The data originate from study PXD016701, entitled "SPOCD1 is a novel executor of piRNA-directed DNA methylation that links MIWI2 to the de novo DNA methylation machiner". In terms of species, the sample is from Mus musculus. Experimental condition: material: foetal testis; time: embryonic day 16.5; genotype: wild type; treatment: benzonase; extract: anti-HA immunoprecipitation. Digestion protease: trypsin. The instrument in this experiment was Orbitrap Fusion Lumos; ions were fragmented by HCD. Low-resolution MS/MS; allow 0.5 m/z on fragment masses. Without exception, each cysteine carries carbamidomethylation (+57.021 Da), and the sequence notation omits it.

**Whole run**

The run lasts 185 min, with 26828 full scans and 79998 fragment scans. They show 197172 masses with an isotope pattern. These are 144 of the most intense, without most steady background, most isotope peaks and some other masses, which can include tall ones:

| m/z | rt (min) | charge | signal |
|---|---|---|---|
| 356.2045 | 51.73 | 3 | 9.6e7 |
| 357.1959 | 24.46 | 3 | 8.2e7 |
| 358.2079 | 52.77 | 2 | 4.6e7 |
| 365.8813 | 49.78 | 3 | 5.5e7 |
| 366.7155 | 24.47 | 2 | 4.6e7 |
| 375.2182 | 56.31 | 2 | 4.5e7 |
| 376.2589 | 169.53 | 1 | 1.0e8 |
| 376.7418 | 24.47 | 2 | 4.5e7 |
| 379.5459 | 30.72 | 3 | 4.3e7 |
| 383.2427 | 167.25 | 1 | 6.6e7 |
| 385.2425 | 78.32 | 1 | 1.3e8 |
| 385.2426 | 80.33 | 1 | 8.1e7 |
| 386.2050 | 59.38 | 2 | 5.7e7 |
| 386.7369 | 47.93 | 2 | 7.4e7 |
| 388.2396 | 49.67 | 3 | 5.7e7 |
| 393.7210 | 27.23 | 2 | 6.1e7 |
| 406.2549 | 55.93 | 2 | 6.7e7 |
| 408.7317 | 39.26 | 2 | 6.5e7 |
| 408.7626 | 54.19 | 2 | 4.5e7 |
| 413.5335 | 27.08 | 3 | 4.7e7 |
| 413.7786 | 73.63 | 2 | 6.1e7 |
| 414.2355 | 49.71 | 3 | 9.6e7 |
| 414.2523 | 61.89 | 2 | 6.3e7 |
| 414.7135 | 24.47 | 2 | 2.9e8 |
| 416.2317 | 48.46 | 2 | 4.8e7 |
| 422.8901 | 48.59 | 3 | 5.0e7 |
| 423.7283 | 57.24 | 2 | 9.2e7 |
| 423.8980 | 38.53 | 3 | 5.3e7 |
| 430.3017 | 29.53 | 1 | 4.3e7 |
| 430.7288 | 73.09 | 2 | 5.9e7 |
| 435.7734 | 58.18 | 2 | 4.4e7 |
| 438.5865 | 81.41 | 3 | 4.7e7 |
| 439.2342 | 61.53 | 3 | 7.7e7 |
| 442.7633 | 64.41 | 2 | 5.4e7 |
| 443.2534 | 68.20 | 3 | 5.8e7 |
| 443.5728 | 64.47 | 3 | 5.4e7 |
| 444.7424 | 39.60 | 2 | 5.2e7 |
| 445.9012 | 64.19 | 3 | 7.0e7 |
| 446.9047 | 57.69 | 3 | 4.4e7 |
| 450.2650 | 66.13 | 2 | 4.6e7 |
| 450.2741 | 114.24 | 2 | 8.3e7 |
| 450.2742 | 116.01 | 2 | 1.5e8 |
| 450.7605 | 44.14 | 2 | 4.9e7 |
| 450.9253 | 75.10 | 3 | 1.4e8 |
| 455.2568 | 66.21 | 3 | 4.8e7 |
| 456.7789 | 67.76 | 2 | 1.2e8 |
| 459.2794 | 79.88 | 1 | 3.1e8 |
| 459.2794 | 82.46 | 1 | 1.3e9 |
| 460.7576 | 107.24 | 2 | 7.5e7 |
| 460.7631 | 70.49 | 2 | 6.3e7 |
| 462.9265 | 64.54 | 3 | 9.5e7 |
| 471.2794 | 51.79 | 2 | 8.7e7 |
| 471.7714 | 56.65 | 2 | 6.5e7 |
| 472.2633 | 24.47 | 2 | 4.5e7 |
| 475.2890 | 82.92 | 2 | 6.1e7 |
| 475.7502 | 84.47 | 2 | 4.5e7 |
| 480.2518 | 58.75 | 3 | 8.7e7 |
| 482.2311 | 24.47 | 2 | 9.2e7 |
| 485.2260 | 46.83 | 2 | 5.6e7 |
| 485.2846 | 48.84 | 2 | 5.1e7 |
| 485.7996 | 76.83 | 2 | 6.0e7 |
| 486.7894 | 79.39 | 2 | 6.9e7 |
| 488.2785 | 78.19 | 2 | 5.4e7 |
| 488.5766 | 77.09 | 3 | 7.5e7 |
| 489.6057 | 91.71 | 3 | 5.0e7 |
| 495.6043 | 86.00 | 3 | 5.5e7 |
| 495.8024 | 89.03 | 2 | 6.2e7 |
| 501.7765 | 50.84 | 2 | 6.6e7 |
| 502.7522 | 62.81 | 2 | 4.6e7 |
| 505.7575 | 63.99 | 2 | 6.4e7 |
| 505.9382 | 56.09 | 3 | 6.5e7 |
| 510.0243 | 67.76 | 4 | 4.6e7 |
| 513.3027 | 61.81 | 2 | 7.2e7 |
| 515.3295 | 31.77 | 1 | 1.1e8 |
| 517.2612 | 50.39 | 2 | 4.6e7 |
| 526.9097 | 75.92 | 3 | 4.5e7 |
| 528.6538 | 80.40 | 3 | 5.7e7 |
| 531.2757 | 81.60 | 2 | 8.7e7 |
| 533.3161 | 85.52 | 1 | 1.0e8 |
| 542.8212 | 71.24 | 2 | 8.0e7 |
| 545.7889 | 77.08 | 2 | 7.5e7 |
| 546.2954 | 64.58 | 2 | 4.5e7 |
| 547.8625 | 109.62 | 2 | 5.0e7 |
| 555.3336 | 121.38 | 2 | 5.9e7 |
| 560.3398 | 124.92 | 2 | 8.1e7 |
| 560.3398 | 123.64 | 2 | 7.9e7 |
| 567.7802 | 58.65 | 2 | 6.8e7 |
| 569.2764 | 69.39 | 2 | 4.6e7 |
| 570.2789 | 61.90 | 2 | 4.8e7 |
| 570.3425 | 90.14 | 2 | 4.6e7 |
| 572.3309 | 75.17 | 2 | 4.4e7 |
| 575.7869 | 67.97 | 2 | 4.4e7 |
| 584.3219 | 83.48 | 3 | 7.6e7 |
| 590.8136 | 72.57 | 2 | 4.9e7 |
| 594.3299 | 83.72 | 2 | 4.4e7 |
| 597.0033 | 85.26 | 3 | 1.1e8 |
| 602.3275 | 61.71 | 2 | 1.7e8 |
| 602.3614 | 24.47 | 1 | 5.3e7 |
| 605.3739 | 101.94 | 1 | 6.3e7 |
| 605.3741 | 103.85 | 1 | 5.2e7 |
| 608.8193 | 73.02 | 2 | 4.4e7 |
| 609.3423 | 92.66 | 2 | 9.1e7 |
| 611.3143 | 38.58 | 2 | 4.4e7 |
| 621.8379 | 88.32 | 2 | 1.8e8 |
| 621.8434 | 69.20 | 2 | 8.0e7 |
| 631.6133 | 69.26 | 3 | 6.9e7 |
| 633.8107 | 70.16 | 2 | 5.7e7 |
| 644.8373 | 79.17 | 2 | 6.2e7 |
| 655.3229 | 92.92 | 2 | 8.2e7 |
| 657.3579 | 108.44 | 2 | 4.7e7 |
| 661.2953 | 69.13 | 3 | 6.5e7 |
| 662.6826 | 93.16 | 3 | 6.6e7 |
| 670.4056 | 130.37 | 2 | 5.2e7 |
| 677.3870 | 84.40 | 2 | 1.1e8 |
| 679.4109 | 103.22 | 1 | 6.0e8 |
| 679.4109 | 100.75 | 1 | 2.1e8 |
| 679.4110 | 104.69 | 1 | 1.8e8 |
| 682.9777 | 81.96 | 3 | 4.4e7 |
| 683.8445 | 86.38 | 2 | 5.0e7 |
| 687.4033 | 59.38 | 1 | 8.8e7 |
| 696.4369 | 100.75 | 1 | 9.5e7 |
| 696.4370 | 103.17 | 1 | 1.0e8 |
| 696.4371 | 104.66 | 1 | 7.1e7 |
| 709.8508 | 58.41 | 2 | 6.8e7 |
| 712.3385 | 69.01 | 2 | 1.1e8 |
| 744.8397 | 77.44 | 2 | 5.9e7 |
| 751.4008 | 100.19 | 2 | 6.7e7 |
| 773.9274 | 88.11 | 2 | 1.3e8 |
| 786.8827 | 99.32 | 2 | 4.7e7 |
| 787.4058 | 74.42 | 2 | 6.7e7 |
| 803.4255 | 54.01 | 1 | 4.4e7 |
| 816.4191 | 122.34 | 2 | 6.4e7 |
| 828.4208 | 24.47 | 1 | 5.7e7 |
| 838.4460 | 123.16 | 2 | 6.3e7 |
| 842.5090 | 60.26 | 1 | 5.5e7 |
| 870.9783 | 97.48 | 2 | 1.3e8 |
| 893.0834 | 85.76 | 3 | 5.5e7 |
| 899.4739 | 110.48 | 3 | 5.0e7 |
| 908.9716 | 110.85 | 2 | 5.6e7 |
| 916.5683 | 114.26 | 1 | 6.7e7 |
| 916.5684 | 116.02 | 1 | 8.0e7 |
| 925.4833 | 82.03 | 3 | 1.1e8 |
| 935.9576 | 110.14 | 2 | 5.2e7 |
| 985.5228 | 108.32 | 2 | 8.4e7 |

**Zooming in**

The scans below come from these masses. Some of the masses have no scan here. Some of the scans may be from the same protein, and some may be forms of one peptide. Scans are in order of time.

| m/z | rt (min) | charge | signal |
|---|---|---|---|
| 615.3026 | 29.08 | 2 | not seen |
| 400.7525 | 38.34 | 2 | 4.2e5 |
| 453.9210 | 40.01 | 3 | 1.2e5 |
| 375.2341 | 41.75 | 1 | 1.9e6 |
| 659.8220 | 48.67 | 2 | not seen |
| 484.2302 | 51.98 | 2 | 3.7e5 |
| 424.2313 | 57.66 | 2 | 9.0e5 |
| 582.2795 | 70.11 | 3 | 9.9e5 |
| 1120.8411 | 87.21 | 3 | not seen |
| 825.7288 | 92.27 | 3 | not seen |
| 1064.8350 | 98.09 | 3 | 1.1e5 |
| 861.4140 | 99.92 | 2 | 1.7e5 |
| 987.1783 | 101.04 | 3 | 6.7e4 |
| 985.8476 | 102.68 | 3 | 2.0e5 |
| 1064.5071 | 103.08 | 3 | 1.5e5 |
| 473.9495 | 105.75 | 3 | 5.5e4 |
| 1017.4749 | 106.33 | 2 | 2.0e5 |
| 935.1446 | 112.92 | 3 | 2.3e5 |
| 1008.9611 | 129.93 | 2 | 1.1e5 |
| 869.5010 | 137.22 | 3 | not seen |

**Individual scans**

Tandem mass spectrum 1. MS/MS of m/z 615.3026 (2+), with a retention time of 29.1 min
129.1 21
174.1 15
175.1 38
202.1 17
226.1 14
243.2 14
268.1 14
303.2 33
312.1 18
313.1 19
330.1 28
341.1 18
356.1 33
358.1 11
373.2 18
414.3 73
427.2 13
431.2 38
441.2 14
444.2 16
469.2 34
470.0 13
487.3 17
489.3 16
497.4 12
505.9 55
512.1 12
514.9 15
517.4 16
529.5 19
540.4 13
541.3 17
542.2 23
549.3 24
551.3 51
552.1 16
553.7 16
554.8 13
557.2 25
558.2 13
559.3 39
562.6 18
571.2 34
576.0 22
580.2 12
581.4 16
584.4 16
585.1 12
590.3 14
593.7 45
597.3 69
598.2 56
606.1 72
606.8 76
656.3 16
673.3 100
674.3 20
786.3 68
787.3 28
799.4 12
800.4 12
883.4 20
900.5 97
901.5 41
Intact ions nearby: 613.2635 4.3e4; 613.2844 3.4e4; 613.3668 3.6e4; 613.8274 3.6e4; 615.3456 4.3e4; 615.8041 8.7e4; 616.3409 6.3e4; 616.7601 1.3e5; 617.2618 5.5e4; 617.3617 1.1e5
Plausible peptides:
* NSQNLNQQQR | 0.99
Assignments:
175.1: y1
303.2: y2
431.2: y3
559.3: y4
673.3: y5
786.3: y6
900.5: y7
514.9: y8^2+
202.1: b2
330.1: b3
444.2: b4
557.2: b5
799.4: b7
541.3: y4-H2O
542.2: y4-NH3
656.3: y5-NH3
312.1: b3-H2O
313.1: b3-NH3
427.2: b4-NH3
174.1: a2
606.1: prec-H2O^2+
674.3: y5 isotope
787.3: y6 isotope
901.5: y7 isotope

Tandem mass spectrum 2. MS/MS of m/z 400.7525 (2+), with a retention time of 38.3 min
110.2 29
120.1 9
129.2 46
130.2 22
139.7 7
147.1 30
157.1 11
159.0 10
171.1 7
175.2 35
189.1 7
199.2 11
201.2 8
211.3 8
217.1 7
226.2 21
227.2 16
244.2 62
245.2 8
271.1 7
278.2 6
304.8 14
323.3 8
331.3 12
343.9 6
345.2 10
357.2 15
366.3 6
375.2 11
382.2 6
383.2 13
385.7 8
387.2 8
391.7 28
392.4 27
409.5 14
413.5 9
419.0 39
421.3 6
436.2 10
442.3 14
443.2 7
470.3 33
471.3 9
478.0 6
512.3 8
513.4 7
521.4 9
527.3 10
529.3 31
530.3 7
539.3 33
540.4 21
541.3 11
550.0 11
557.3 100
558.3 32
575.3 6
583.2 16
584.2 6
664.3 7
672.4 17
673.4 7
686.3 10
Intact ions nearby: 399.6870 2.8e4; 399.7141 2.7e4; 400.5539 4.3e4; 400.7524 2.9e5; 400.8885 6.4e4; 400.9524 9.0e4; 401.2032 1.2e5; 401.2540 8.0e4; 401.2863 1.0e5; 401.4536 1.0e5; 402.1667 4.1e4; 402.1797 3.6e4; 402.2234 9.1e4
Plausible peptides:
* RLISSPK | 0.45
* RSLLSPK | 0.20
The evidence is split between these peptides.
Assignments under the best match:
147.1: y1
244.2: y2
331.3: y3
383.2: b3
470.3: b4
557.3: b5
226.2: y2-H2O
366.3: b3-NH3
539.3: b5-H2O
442.3: a4
129.2: a1 or y1-H2O
391.7: prec-H2O^2+
471.3: b4 isotope
558.3: b5 isotope

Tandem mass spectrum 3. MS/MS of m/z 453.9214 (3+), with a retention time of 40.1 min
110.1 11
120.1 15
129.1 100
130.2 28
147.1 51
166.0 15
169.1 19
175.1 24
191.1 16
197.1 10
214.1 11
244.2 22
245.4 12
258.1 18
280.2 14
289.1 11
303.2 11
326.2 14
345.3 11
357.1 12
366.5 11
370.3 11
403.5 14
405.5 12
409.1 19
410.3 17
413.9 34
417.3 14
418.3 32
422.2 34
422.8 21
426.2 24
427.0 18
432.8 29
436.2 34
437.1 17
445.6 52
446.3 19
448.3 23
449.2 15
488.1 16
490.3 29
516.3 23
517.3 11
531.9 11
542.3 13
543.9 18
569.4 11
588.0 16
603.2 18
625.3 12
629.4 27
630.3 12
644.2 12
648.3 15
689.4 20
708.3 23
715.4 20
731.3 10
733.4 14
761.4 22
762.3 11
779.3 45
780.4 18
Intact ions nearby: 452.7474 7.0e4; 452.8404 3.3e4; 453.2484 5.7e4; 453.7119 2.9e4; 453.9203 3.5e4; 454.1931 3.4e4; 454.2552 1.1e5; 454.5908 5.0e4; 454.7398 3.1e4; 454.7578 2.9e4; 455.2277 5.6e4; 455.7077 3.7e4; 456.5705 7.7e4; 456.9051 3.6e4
Plausible peptides:
* RGEM(+15.99)LQLVNKR | 0.99
Assignments:
175.1: y1
303.2: y2
417.3: y3
516.3: y4
629.4: y5
436.2: y7^2+
214.1: b2
490.3: b4
603.2: b5
731.3: b6
422.8: b7^2+
326.2: b3-NH3
413.9: b7-H2O^2+
129.1: a1
517.3: y4 isotope
630.3: y5 isotope

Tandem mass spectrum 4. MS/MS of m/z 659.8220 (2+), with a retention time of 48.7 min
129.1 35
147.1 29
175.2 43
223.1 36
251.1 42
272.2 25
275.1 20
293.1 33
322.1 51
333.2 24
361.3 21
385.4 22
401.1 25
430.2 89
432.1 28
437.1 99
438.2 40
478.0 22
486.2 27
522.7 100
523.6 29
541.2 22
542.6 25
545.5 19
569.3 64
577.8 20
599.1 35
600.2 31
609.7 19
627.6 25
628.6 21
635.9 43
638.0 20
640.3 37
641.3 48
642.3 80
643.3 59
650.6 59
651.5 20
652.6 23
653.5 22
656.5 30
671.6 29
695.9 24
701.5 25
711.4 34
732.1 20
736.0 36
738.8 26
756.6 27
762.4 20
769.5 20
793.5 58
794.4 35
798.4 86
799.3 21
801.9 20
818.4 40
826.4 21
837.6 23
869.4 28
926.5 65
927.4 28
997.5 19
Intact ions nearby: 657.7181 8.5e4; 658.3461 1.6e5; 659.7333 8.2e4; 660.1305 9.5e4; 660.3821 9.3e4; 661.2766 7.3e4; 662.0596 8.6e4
Plausible peptides:
* SYAAGASAAPAEPR | 0.99
Assignments:
175.2: y1
272.2: y2
401.1: y3
569.3: y5
640.3: y6
711.4: y7
798.4: y8
869.4: y9
926.5: y10
997.5: y11
251.1: b2
322.1: b3
432.1: b5-H2O
223.1: a2
650.6: prec-H2O^2+
799.3: y8 isotope
927.4: y10 isotope

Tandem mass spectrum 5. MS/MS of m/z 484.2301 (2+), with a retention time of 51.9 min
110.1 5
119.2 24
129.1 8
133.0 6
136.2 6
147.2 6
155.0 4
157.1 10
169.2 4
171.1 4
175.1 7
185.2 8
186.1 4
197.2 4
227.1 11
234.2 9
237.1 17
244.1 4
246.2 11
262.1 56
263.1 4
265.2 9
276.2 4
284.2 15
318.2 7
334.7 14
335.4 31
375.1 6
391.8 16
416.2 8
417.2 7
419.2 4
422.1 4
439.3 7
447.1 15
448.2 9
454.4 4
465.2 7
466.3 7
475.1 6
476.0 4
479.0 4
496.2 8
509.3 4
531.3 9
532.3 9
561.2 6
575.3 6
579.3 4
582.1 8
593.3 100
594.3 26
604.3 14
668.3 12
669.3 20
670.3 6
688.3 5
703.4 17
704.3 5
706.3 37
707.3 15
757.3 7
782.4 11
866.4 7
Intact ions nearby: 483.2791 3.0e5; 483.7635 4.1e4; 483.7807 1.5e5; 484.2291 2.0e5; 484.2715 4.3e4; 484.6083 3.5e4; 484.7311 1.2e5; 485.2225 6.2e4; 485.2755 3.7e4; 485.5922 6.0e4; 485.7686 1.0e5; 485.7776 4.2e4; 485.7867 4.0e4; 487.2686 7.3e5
Plausible peptides:
* TCIPGYEK | 0.99
Assignments:
147.2: y1
276.2: y2
439.3: y3
496.2: y4
593.3: y5
706.3: y6
866.4: y7
262.1: b2
375.1: b3
129.1: y1-H2O
422.1: y3-NH3
575.3: y5-H2O
688.3: y6-H2O
244.1: b2-H2O
234.2: a2
136.2: Imm-Y
594.3: y5 isotope
707.3: y6 isotope

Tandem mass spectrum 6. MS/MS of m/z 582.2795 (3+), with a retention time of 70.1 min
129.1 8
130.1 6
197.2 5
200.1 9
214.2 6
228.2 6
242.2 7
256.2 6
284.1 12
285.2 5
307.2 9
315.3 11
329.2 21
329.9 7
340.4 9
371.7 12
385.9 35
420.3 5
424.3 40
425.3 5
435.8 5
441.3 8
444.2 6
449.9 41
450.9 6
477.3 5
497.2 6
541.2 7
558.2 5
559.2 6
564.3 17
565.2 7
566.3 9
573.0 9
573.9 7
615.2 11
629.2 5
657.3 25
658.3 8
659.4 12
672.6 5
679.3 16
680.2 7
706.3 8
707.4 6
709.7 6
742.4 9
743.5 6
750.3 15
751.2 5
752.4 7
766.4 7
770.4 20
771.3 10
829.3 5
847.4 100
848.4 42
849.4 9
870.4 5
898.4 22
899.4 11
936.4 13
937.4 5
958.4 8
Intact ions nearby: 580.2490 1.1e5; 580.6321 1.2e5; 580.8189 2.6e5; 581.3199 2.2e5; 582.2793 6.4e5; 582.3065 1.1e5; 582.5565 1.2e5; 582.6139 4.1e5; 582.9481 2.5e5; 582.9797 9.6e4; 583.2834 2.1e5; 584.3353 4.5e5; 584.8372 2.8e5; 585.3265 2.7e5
Plausible peptides:
* GRPWCLQPADSGLCK | 0.99
Assignments:
307.2: y2
420.3: y3
477.3: y4
564.3: y5
679.3: y6
340.4: y6^2+
750.3: y7
847.4: y8
424.3: y8^2+
766.4: y13^2+
214.2: b2
497.2: b4
657.3: b5
329.2: b5^2+
770.4: b6
385.9: b6^2+
898.4: b7
449.9: b7^2+
129.1: y1-H2O
958.4: y9-NH3
197.2: b2-NH3
752.4: b6-H2O
742.4: a6
565.2: y5 isotope
658.3: b5 isotope
680.2: y6 isotope
751.2: y7 isotope
771.3: b6 isotope
848.4: y8 isotope
899.4: b7 isotope

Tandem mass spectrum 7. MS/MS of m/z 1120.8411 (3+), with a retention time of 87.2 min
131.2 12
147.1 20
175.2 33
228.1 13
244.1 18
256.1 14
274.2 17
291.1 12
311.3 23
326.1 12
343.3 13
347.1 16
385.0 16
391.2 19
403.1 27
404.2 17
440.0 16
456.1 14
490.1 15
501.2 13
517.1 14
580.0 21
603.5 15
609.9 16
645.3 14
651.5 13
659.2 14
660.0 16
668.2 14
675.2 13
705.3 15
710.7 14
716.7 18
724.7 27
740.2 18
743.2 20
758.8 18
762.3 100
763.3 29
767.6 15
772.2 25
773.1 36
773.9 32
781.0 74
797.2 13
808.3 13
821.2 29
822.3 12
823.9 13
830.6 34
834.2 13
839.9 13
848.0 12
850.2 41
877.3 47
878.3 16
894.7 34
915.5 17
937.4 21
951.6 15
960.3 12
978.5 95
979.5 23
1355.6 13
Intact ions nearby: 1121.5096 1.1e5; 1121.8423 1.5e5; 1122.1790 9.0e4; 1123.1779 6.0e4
Plausible peptides:
* ICENPVHSPSPVNEVQMSDYVTDGNTVTDR | 0.99
Assignments:
175.2: y1
391.2: y3
705.3: y6
762.3: y7
877.3: y8
978.5: y9
1355.6: y12
274.2: b2
403.1: b3
517.1: b4
850.2: b7
937.4: b8
609.9: b11^2+
659.2: b12^2+
781.0: b14^2+
830.6: b15^2+
894.7: b16^2+
256.1: b2-H2O
385.0: b3-H2O
490.1: y4 or y9^2+
763.3: y7 isotope
878.3: y8 isotope
979.5: y9 isotope

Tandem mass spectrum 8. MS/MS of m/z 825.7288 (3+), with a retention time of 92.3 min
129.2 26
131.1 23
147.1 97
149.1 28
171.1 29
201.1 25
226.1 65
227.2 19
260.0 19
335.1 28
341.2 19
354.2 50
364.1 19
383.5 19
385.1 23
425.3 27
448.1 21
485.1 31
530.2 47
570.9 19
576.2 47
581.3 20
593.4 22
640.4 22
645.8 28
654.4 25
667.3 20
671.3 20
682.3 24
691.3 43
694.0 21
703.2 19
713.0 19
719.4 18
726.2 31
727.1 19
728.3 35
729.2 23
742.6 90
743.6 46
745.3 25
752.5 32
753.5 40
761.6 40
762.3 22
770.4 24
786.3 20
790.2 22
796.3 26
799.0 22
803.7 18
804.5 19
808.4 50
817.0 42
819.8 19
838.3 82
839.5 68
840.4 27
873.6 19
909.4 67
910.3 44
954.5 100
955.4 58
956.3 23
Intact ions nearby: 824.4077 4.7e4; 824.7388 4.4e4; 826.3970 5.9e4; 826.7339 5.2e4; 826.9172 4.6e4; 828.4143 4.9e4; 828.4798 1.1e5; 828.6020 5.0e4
Plausible peptides:
* KANSEPVLDPQQMQAFDQLCR | 0.99
Assignments:
335.1: y2
448.1: y3
576.2: y4
691.3: y5
838.3: y6
909.4: y7
713.0: y11^2+
761.6: y12^2+
201.1: b4^2+
530.2: b5
954.5: b9
654.4: b12^2+
581.3: b11-H2O^2+
910.3: y7 isotope
955.4: b9 isotope

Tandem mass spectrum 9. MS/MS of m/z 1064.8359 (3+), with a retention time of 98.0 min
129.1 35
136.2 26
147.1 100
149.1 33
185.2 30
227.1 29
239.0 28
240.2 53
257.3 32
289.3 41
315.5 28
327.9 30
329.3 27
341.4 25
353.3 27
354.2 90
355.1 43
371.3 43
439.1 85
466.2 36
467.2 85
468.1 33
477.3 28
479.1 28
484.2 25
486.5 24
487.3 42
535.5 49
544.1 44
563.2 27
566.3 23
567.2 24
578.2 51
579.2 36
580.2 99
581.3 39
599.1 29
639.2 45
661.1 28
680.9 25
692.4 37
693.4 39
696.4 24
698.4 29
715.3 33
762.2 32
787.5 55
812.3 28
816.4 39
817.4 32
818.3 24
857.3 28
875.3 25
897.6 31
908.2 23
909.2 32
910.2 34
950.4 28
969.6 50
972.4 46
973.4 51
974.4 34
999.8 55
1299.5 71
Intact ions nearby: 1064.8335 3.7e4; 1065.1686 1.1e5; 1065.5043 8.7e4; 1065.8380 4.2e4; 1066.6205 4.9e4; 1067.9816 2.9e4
Plausible peptides:
* QQNLILSYAEDETDVEGTVN(+0.98)GVTHTSTGGR | 0.80
Assignments:
289.3: y3
477.3: y5
578.2: y6
715.3: y7
816.4: y8
972.4: y10
257.3: b2
371.3: b3
484.2: b4
698.4: y7-NH3
950.4: y19-H2O^2+
353.3: b3-H2O
239.0: b2-H2O or y5^2+
136.2: Imm-Y

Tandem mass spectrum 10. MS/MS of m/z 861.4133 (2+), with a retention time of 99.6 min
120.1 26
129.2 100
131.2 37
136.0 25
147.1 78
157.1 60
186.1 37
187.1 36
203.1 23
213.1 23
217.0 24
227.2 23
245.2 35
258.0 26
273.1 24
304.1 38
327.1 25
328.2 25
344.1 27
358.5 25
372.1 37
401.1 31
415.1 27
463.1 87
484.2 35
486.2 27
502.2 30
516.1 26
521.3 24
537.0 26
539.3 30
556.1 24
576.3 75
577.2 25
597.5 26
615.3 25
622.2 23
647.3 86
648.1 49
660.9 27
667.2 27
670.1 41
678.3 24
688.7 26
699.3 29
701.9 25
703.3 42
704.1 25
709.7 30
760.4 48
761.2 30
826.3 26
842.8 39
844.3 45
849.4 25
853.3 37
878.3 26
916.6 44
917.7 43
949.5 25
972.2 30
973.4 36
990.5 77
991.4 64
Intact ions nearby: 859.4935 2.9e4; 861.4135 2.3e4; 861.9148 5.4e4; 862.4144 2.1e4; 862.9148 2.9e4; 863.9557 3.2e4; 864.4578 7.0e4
Plausible peptides:
* GVEDTMVETIALCQR | 0.99
Assignments:
463.1: y3
576.3: y4
647.3: y5
760.4: y6
990.5: y8
401.1: b4
502.2: b5
484.2: b5-H2O
129.2: a2
157.1: b2 or y1-H2O
577.2: y4 isotope
761.2: y6 isotope

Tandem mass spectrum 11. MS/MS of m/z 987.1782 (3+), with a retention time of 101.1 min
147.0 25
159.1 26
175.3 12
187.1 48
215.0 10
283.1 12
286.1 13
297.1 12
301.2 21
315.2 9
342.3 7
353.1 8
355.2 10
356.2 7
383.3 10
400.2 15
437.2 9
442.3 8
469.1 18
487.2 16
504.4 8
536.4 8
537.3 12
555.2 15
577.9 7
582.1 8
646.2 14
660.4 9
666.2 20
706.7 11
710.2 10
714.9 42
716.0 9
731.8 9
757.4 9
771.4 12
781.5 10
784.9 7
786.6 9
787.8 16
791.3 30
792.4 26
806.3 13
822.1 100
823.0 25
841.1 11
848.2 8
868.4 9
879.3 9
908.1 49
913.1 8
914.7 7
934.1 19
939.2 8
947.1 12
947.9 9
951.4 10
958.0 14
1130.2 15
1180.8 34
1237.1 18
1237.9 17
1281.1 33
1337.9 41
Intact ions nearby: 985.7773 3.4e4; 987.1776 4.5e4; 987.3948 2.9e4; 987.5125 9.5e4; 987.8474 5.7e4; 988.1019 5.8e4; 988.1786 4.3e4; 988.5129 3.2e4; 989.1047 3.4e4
Plausible peptides:
* SVVNSITGSSNVGDTLPTGQLSNIPW(+3.99)RR | 0.80
Assignments:
175.3: y1
714.9: y12^2+
771.4: y13^2+
822.1: y14^2+
879.3: y15^2+
908.1: y16^2+
1130.2: y21^2+
1180.8: y22^2+
1237.1: y23^2+
1281.1: y24^2+
1337.9: y25^2+
187.1: b2
286.1: b3
400.2: b4
487.2: b5
710.2: b15^2+
504.4: y3-NH3
848.2: y24-H2O^3+
582.1: b6-H2O
757.4: b16-H2O^2+
159.1: a2
958.0: b20^2+ or y17^2+

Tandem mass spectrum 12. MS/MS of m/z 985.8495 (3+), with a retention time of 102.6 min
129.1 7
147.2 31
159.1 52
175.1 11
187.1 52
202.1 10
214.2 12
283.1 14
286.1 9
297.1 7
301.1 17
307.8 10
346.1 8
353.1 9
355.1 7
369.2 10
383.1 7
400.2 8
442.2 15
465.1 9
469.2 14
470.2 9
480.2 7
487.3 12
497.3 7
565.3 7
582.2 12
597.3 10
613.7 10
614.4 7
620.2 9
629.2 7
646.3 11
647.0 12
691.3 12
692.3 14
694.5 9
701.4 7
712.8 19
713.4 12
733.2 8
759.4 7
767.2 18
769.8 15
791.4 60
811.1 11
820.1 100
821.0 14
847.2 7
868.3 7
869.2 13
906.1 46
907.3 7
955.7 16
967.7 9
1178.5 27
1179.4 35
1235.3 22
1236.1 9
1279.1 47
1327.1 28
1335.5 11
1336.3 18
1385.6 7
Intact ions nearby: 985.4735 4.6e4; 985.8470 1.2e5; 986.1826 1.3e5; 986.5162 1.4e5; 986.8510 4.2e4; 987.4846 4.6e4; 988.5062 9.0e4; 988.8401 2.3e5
Plausible peptides:
* SVVNSITGSSNVGDTLPTGQLSNIPWRR | 0.99
Assignments:
175.1: y1
614.4: y4
307.8: y4^2+
465.1: y7^2+
769.8: y13^2+
820.1: y14^2+
906.1: y16^2+
955.7: y17^2+
1178.5: y22^2+
1235.3: y23^2+
1279.1: y24^2+
1335.5: y25^2+
1385.6: y26^2+
187.1: b2
286.1: b3
400.2: b4
487.3: b5
701.4: b7
597.3: y4-NH3
811.1: y14-H2O^2+
383.1: b4-NH3
469.2: b5-H2O
582.2: b6-H2O
159.1: Imm-W

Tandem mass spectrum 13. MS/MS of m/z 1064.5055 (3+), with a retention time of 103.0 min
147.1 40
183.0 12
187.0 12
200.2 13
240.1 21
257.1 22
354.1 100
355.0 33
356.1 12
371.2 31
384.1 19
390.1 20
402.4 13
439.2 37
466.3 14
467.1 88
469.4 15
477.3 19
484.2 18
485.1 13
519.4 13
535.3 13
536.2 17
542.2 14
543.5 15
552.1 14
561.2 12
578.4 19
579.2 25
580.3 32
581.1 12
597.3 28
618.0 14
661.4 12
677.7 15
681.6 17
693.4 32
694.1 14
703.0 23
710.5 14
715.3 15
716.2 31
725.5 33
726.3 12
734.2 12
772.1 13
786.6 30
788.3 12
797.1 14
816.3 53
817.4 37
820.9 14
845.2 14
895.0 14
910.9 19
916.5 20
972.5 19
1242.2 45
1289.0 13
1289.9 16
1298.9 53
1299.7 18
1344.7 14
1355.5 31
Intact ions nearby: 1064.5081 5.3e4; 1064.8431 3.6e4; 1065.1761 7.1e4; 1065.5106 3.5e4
Plausible peptides:
* QQNLILSYAEDETDVEGTVNGVTHTSTGGR | 0.90
Assignments:
390.1: y4
477.3: y5
578.4: y6
715.3: y7
816.3: y8
972.5: y10
786.6: y16^2+
257.1: b2
371.2: b3
484.2: b4
597.3: b5
710.5: b6
561.2: y6-NH3
240.1: b2-NH3
354.1: b3-NH3
467.1: b4-NH3
580.3: b5-NH3
693.4: b6-NH3
355.0: b3-NH3 isotope
581.1: b5-NH3 isotope

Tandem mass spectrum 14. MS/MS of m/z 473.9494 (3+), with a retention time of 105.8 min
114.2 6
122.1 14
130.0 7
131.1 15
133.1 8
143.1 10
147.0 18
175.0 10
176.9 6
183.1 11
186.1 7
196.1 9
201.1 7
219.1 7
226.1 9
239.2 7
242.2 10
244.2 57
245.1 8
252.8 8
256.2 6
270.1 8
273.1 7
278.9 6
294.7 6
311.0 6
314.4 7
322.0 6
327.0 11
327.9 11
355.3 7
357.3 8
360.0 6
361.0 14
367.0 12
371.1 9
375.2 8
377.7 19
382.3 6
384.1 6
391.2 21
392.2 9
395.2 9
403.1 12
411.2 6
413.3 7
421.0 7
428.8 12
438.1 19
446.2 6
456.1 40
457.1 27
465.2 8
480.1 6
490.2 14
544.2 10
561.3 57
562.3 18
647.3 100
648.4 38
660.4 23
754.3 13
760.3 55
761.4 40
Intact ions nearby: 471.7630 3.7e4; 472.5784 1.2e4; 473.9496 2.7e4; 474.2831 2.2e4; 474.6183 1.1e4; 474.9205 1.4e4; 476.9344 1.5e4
Plausible peptides:
* VRLYDIVAVFPK | 0.99
Assignments:
147.0: y1
244.2: y2
391.2: y3
196.1: y3^2+
490.2: y4
561.3: y5
660.4: y6
256.2: b2
647.3: b5
760.3: b6
130.0: y1-NH3
226.1: y2-H2O
544.2: y5-NH3
239.2: b2-NH3
562.3: y5 isotope
648.4: b5 isotope

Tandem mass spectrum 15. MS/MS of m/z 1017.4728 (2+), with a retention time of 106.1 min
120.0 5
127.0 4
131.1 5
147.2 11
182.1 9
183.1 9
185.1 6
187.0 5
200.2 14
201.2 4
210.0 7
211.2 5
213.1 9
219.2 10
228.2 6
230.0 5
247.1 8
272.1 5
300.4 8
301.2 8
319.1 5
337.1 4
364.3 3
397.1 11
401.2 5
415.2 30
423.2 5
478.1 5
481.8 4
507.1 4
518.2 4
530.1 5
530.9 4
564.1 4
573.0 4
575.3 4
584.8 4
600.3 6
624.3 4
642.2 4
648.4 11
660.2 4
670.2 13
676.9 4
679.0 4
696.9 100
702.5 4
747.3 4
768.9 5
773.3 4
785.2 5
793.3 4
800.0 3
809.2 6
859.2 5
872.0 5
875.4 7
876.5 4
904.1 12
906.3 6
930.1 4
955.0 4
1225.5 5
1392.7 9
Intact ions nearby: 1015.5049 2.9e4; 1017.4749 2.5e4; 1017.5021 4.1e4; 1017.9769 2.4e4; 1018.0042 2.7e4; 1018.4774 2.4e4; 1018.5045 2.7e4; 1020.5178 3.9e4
Plausible peptides:
* QVPDSDPPCYQFLWGPK | 0.99
Assignments:
147.2: y1
301.2: y3
600.3: y5
747.3: y6
875.4: y7
648.4: y10^2+
1392.7: y11
696.9: y11^2+
904.1: y15^2+
228.2: b2
642.2: b6
423.2: b4-NH3
624.3: b6-H2O
200.2: a2
120.0: Imm-F
876.5: y7 isotope

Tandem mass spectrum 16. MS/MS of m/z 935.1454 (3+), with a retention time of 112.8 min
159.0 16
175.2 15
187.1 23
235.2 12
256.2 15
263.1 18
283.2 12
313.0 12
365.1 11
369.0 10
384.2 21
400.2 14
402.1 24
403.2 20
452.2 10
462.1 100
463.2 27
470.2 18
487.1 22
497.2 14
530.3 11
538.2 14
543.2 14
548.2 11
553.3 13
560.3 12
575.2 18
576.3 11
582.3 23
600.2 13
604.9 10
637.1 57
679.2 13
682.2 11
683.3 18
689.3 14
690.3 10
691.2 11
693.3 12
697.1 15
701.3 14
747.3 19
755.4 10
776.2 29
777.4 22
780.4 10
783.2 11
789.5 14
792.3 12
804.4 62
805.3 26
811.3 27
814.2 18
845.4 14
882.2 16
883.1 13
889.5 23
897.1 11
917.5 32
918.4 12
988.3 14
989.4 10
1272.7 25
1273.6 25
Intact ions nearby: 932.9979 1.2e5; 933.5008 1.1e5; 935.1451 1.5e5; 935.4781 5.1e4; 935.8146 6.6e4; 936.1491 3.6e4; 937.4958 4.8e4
Against scan 12, the neutral mass is about 152.11 Da lighter. The peaks in common include that scan's b2, b4, b5, b7 and y1. Shifted by that mass, divided by the ion's charge: scan 12's y4 to 462.1 (y3 here), y13^2+ to 693.3 (y12^2+ here).
Plausible peptides:
* SVVNSITGSSNVGDTLPTGQLSNIPW(+3.99)R | 0.90
Assignments:
175.2: y1
365.1: y2
462.1: y3
575.2: y4
689.3: y5
776.2: y6
889.5: y7
1272.7: y11
637.1: y11^2+
693.3: y12^2+
187.1: b2
400.2: b4
487.1: b5
600.2: b6
701.3: b7
845.4: b9
582.3: b6-H2O
683.3: b7-H2O
159.0: a2
463.2: y3 isotope
1273.6: y11 isotope

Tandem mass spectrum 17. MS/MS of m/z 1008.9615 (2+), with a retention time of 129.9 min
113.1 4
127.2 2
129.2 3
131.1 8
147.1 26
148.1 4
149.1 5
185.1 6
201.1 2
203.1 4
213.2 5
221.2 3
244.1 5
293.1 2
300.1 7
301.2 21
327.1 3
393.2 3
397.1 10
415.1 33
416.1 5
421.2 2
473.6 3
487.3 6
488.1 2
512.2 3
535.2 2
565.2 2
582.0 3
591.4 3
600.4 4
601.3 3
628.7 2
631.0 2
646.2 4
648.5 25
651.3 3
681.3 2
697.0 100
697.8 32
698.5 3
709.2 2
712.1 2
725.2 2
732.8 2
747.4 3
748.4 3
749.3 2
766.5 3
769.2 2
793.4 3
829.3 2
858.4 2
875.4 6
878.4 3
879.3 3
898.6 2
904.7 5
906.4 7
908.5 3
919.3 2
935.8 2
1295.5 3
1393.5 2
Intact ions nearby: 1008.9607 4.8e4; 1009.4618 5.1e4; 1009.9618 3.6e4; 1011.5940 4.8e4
Compared with scan 15, the neutral mass is about 17.02 Da lighter. Recurring here: that scan's y1, y3, y5, y6, y7, y10^2+ and y11^2+.
Plausible peptides:
* (-17.03)-QVPDSDPPCYQFLWGPK | 0.99
Assignments:
147.1: y1
244.1: y2
301.2: y3
487.3: y4
600.4: y5
747.4: y6
875.4: y7
1295.5: y10
648.5: y10^2+
697.0: y11^2+
129.2: y1-H2O
858.4: y7-NH3
488.1: y4 isotope

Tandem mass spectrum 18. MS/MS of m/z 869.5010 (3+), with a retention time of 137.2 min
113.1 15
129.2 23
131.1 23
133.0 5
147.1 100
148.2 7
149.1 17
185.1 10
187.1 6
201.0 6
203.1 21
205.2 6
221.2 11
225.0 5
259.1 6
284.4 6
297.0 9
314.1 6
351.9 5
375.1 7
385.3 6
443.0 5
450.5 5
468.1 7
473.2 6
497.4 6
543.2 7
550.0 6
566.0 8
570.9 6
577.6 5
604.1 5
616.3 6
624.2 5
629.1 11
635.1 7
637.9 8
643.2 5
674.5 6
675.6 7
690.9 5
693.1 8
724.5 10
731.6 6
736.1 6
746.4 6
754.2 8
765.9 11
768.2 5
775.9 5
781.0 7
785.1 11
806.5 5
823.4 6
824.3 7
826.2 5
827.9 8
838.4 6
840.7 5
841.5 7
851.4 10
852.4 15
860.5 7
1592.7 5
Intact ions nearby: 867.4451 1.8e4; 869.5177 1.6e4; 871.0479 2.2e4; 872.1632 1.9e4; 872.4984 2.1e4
Plausible peptides: none found

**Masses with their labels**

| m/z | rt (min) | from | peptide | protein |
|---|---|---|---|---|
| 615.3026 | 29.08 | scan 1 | NSQNLNQQQR | Vps8 |
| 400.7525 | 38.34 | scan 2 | RLISSPK (only a guess) | - |
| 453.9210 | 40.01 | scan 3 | RGEM(+15.99)LQLVNKR | MCG1035416 (A0ABJ3HKR0) |
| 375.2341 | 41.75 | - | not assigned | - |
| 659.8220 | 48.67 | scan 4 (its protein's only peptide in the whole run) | SYAAGASAAPAEPR | Hoxa5 (rests on one peptide) |
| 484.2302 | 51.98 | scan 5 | TCIPGYEK | Tfpi |
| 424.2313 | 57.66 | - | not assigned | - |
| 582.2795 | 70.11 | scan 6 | GRPWCLQPADSGLCK | Tfpi |
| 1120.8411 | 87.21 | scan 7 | ICENPVHSPSPVNEVQMSDYVTDGNTVTDR | Tfpi |
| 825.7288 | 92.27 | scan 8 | KANSEPVLDPQQMQAFDQLCR | Vps8 |
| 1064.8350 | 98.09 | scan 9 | QQNLILSYAEDETDVEGTVN(+0.98)GVTHTSTGGR (uncertain) | Dnaja3, if the peptide is right |
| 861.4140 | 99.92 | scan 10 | GVEDTMVETIALCQR | Vps8 |
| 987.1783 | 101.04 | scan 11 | SVVNSITGSSNVGDTLPTGQLSNIPW(+3.99)RR (uncertain) | Ap3m1, if the peptide is right |
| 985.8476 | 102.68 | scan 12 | SVVNSITGSSNVGDTLPTGQLSNIPWRR | Ap3m1 |
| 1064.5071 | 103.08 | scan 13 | QQNLILSYAEDETDVEGTVNGVTHTSTGGR | Dnaja3 |
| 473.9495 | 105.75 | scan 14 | VRLYDIVAVFPK | Rpp30 |
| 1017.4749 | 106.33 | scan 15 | QVPDSDPPCYQFLWGPK | MCG1035416 (A0ABJ3HKR0) |
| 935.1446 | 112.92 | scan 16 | SVVNSITGSSNVGDTLPTGQLSNIPW(+3.99)R | Ap3m1 |
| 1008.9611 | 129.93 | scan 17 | (-17.03)-QVPDSDPPCYQFLWGPK | MCG1035416 (A0ABJ3HKR0) |
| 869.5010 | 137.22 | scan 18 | not assigned | - |

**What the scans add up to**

- Scans 1, 8 and 10: 3 peptides of Vacuolar protein sorting-associated protein 8 homolog (Vps8, Q0P5W1). These scans cover residues 1113-1137 and 1351-1371 of its 1427 residues.
- Scans 3, 15 and 17: 2 peptides of MCG1035416 (mCG_1035416, A0ABJ3HKR0). These scans cover residues 129-139 and 257-273 of its 340 residues.
- Scans 5, 6 and 7: 3 peptides of Tissue factor pathway inhibitor (Tfpi, O54819). These scans cover residues 99-106, 170-199 and 221-235 of its 306 residues.
- Scans 12 and 16: 2 peptides of AP-3 complex subunit mu-1 (Ap3m1, Q9JKC8). These scans cover residues 142-169 of its 418 residues. Scan 11 may belong here too.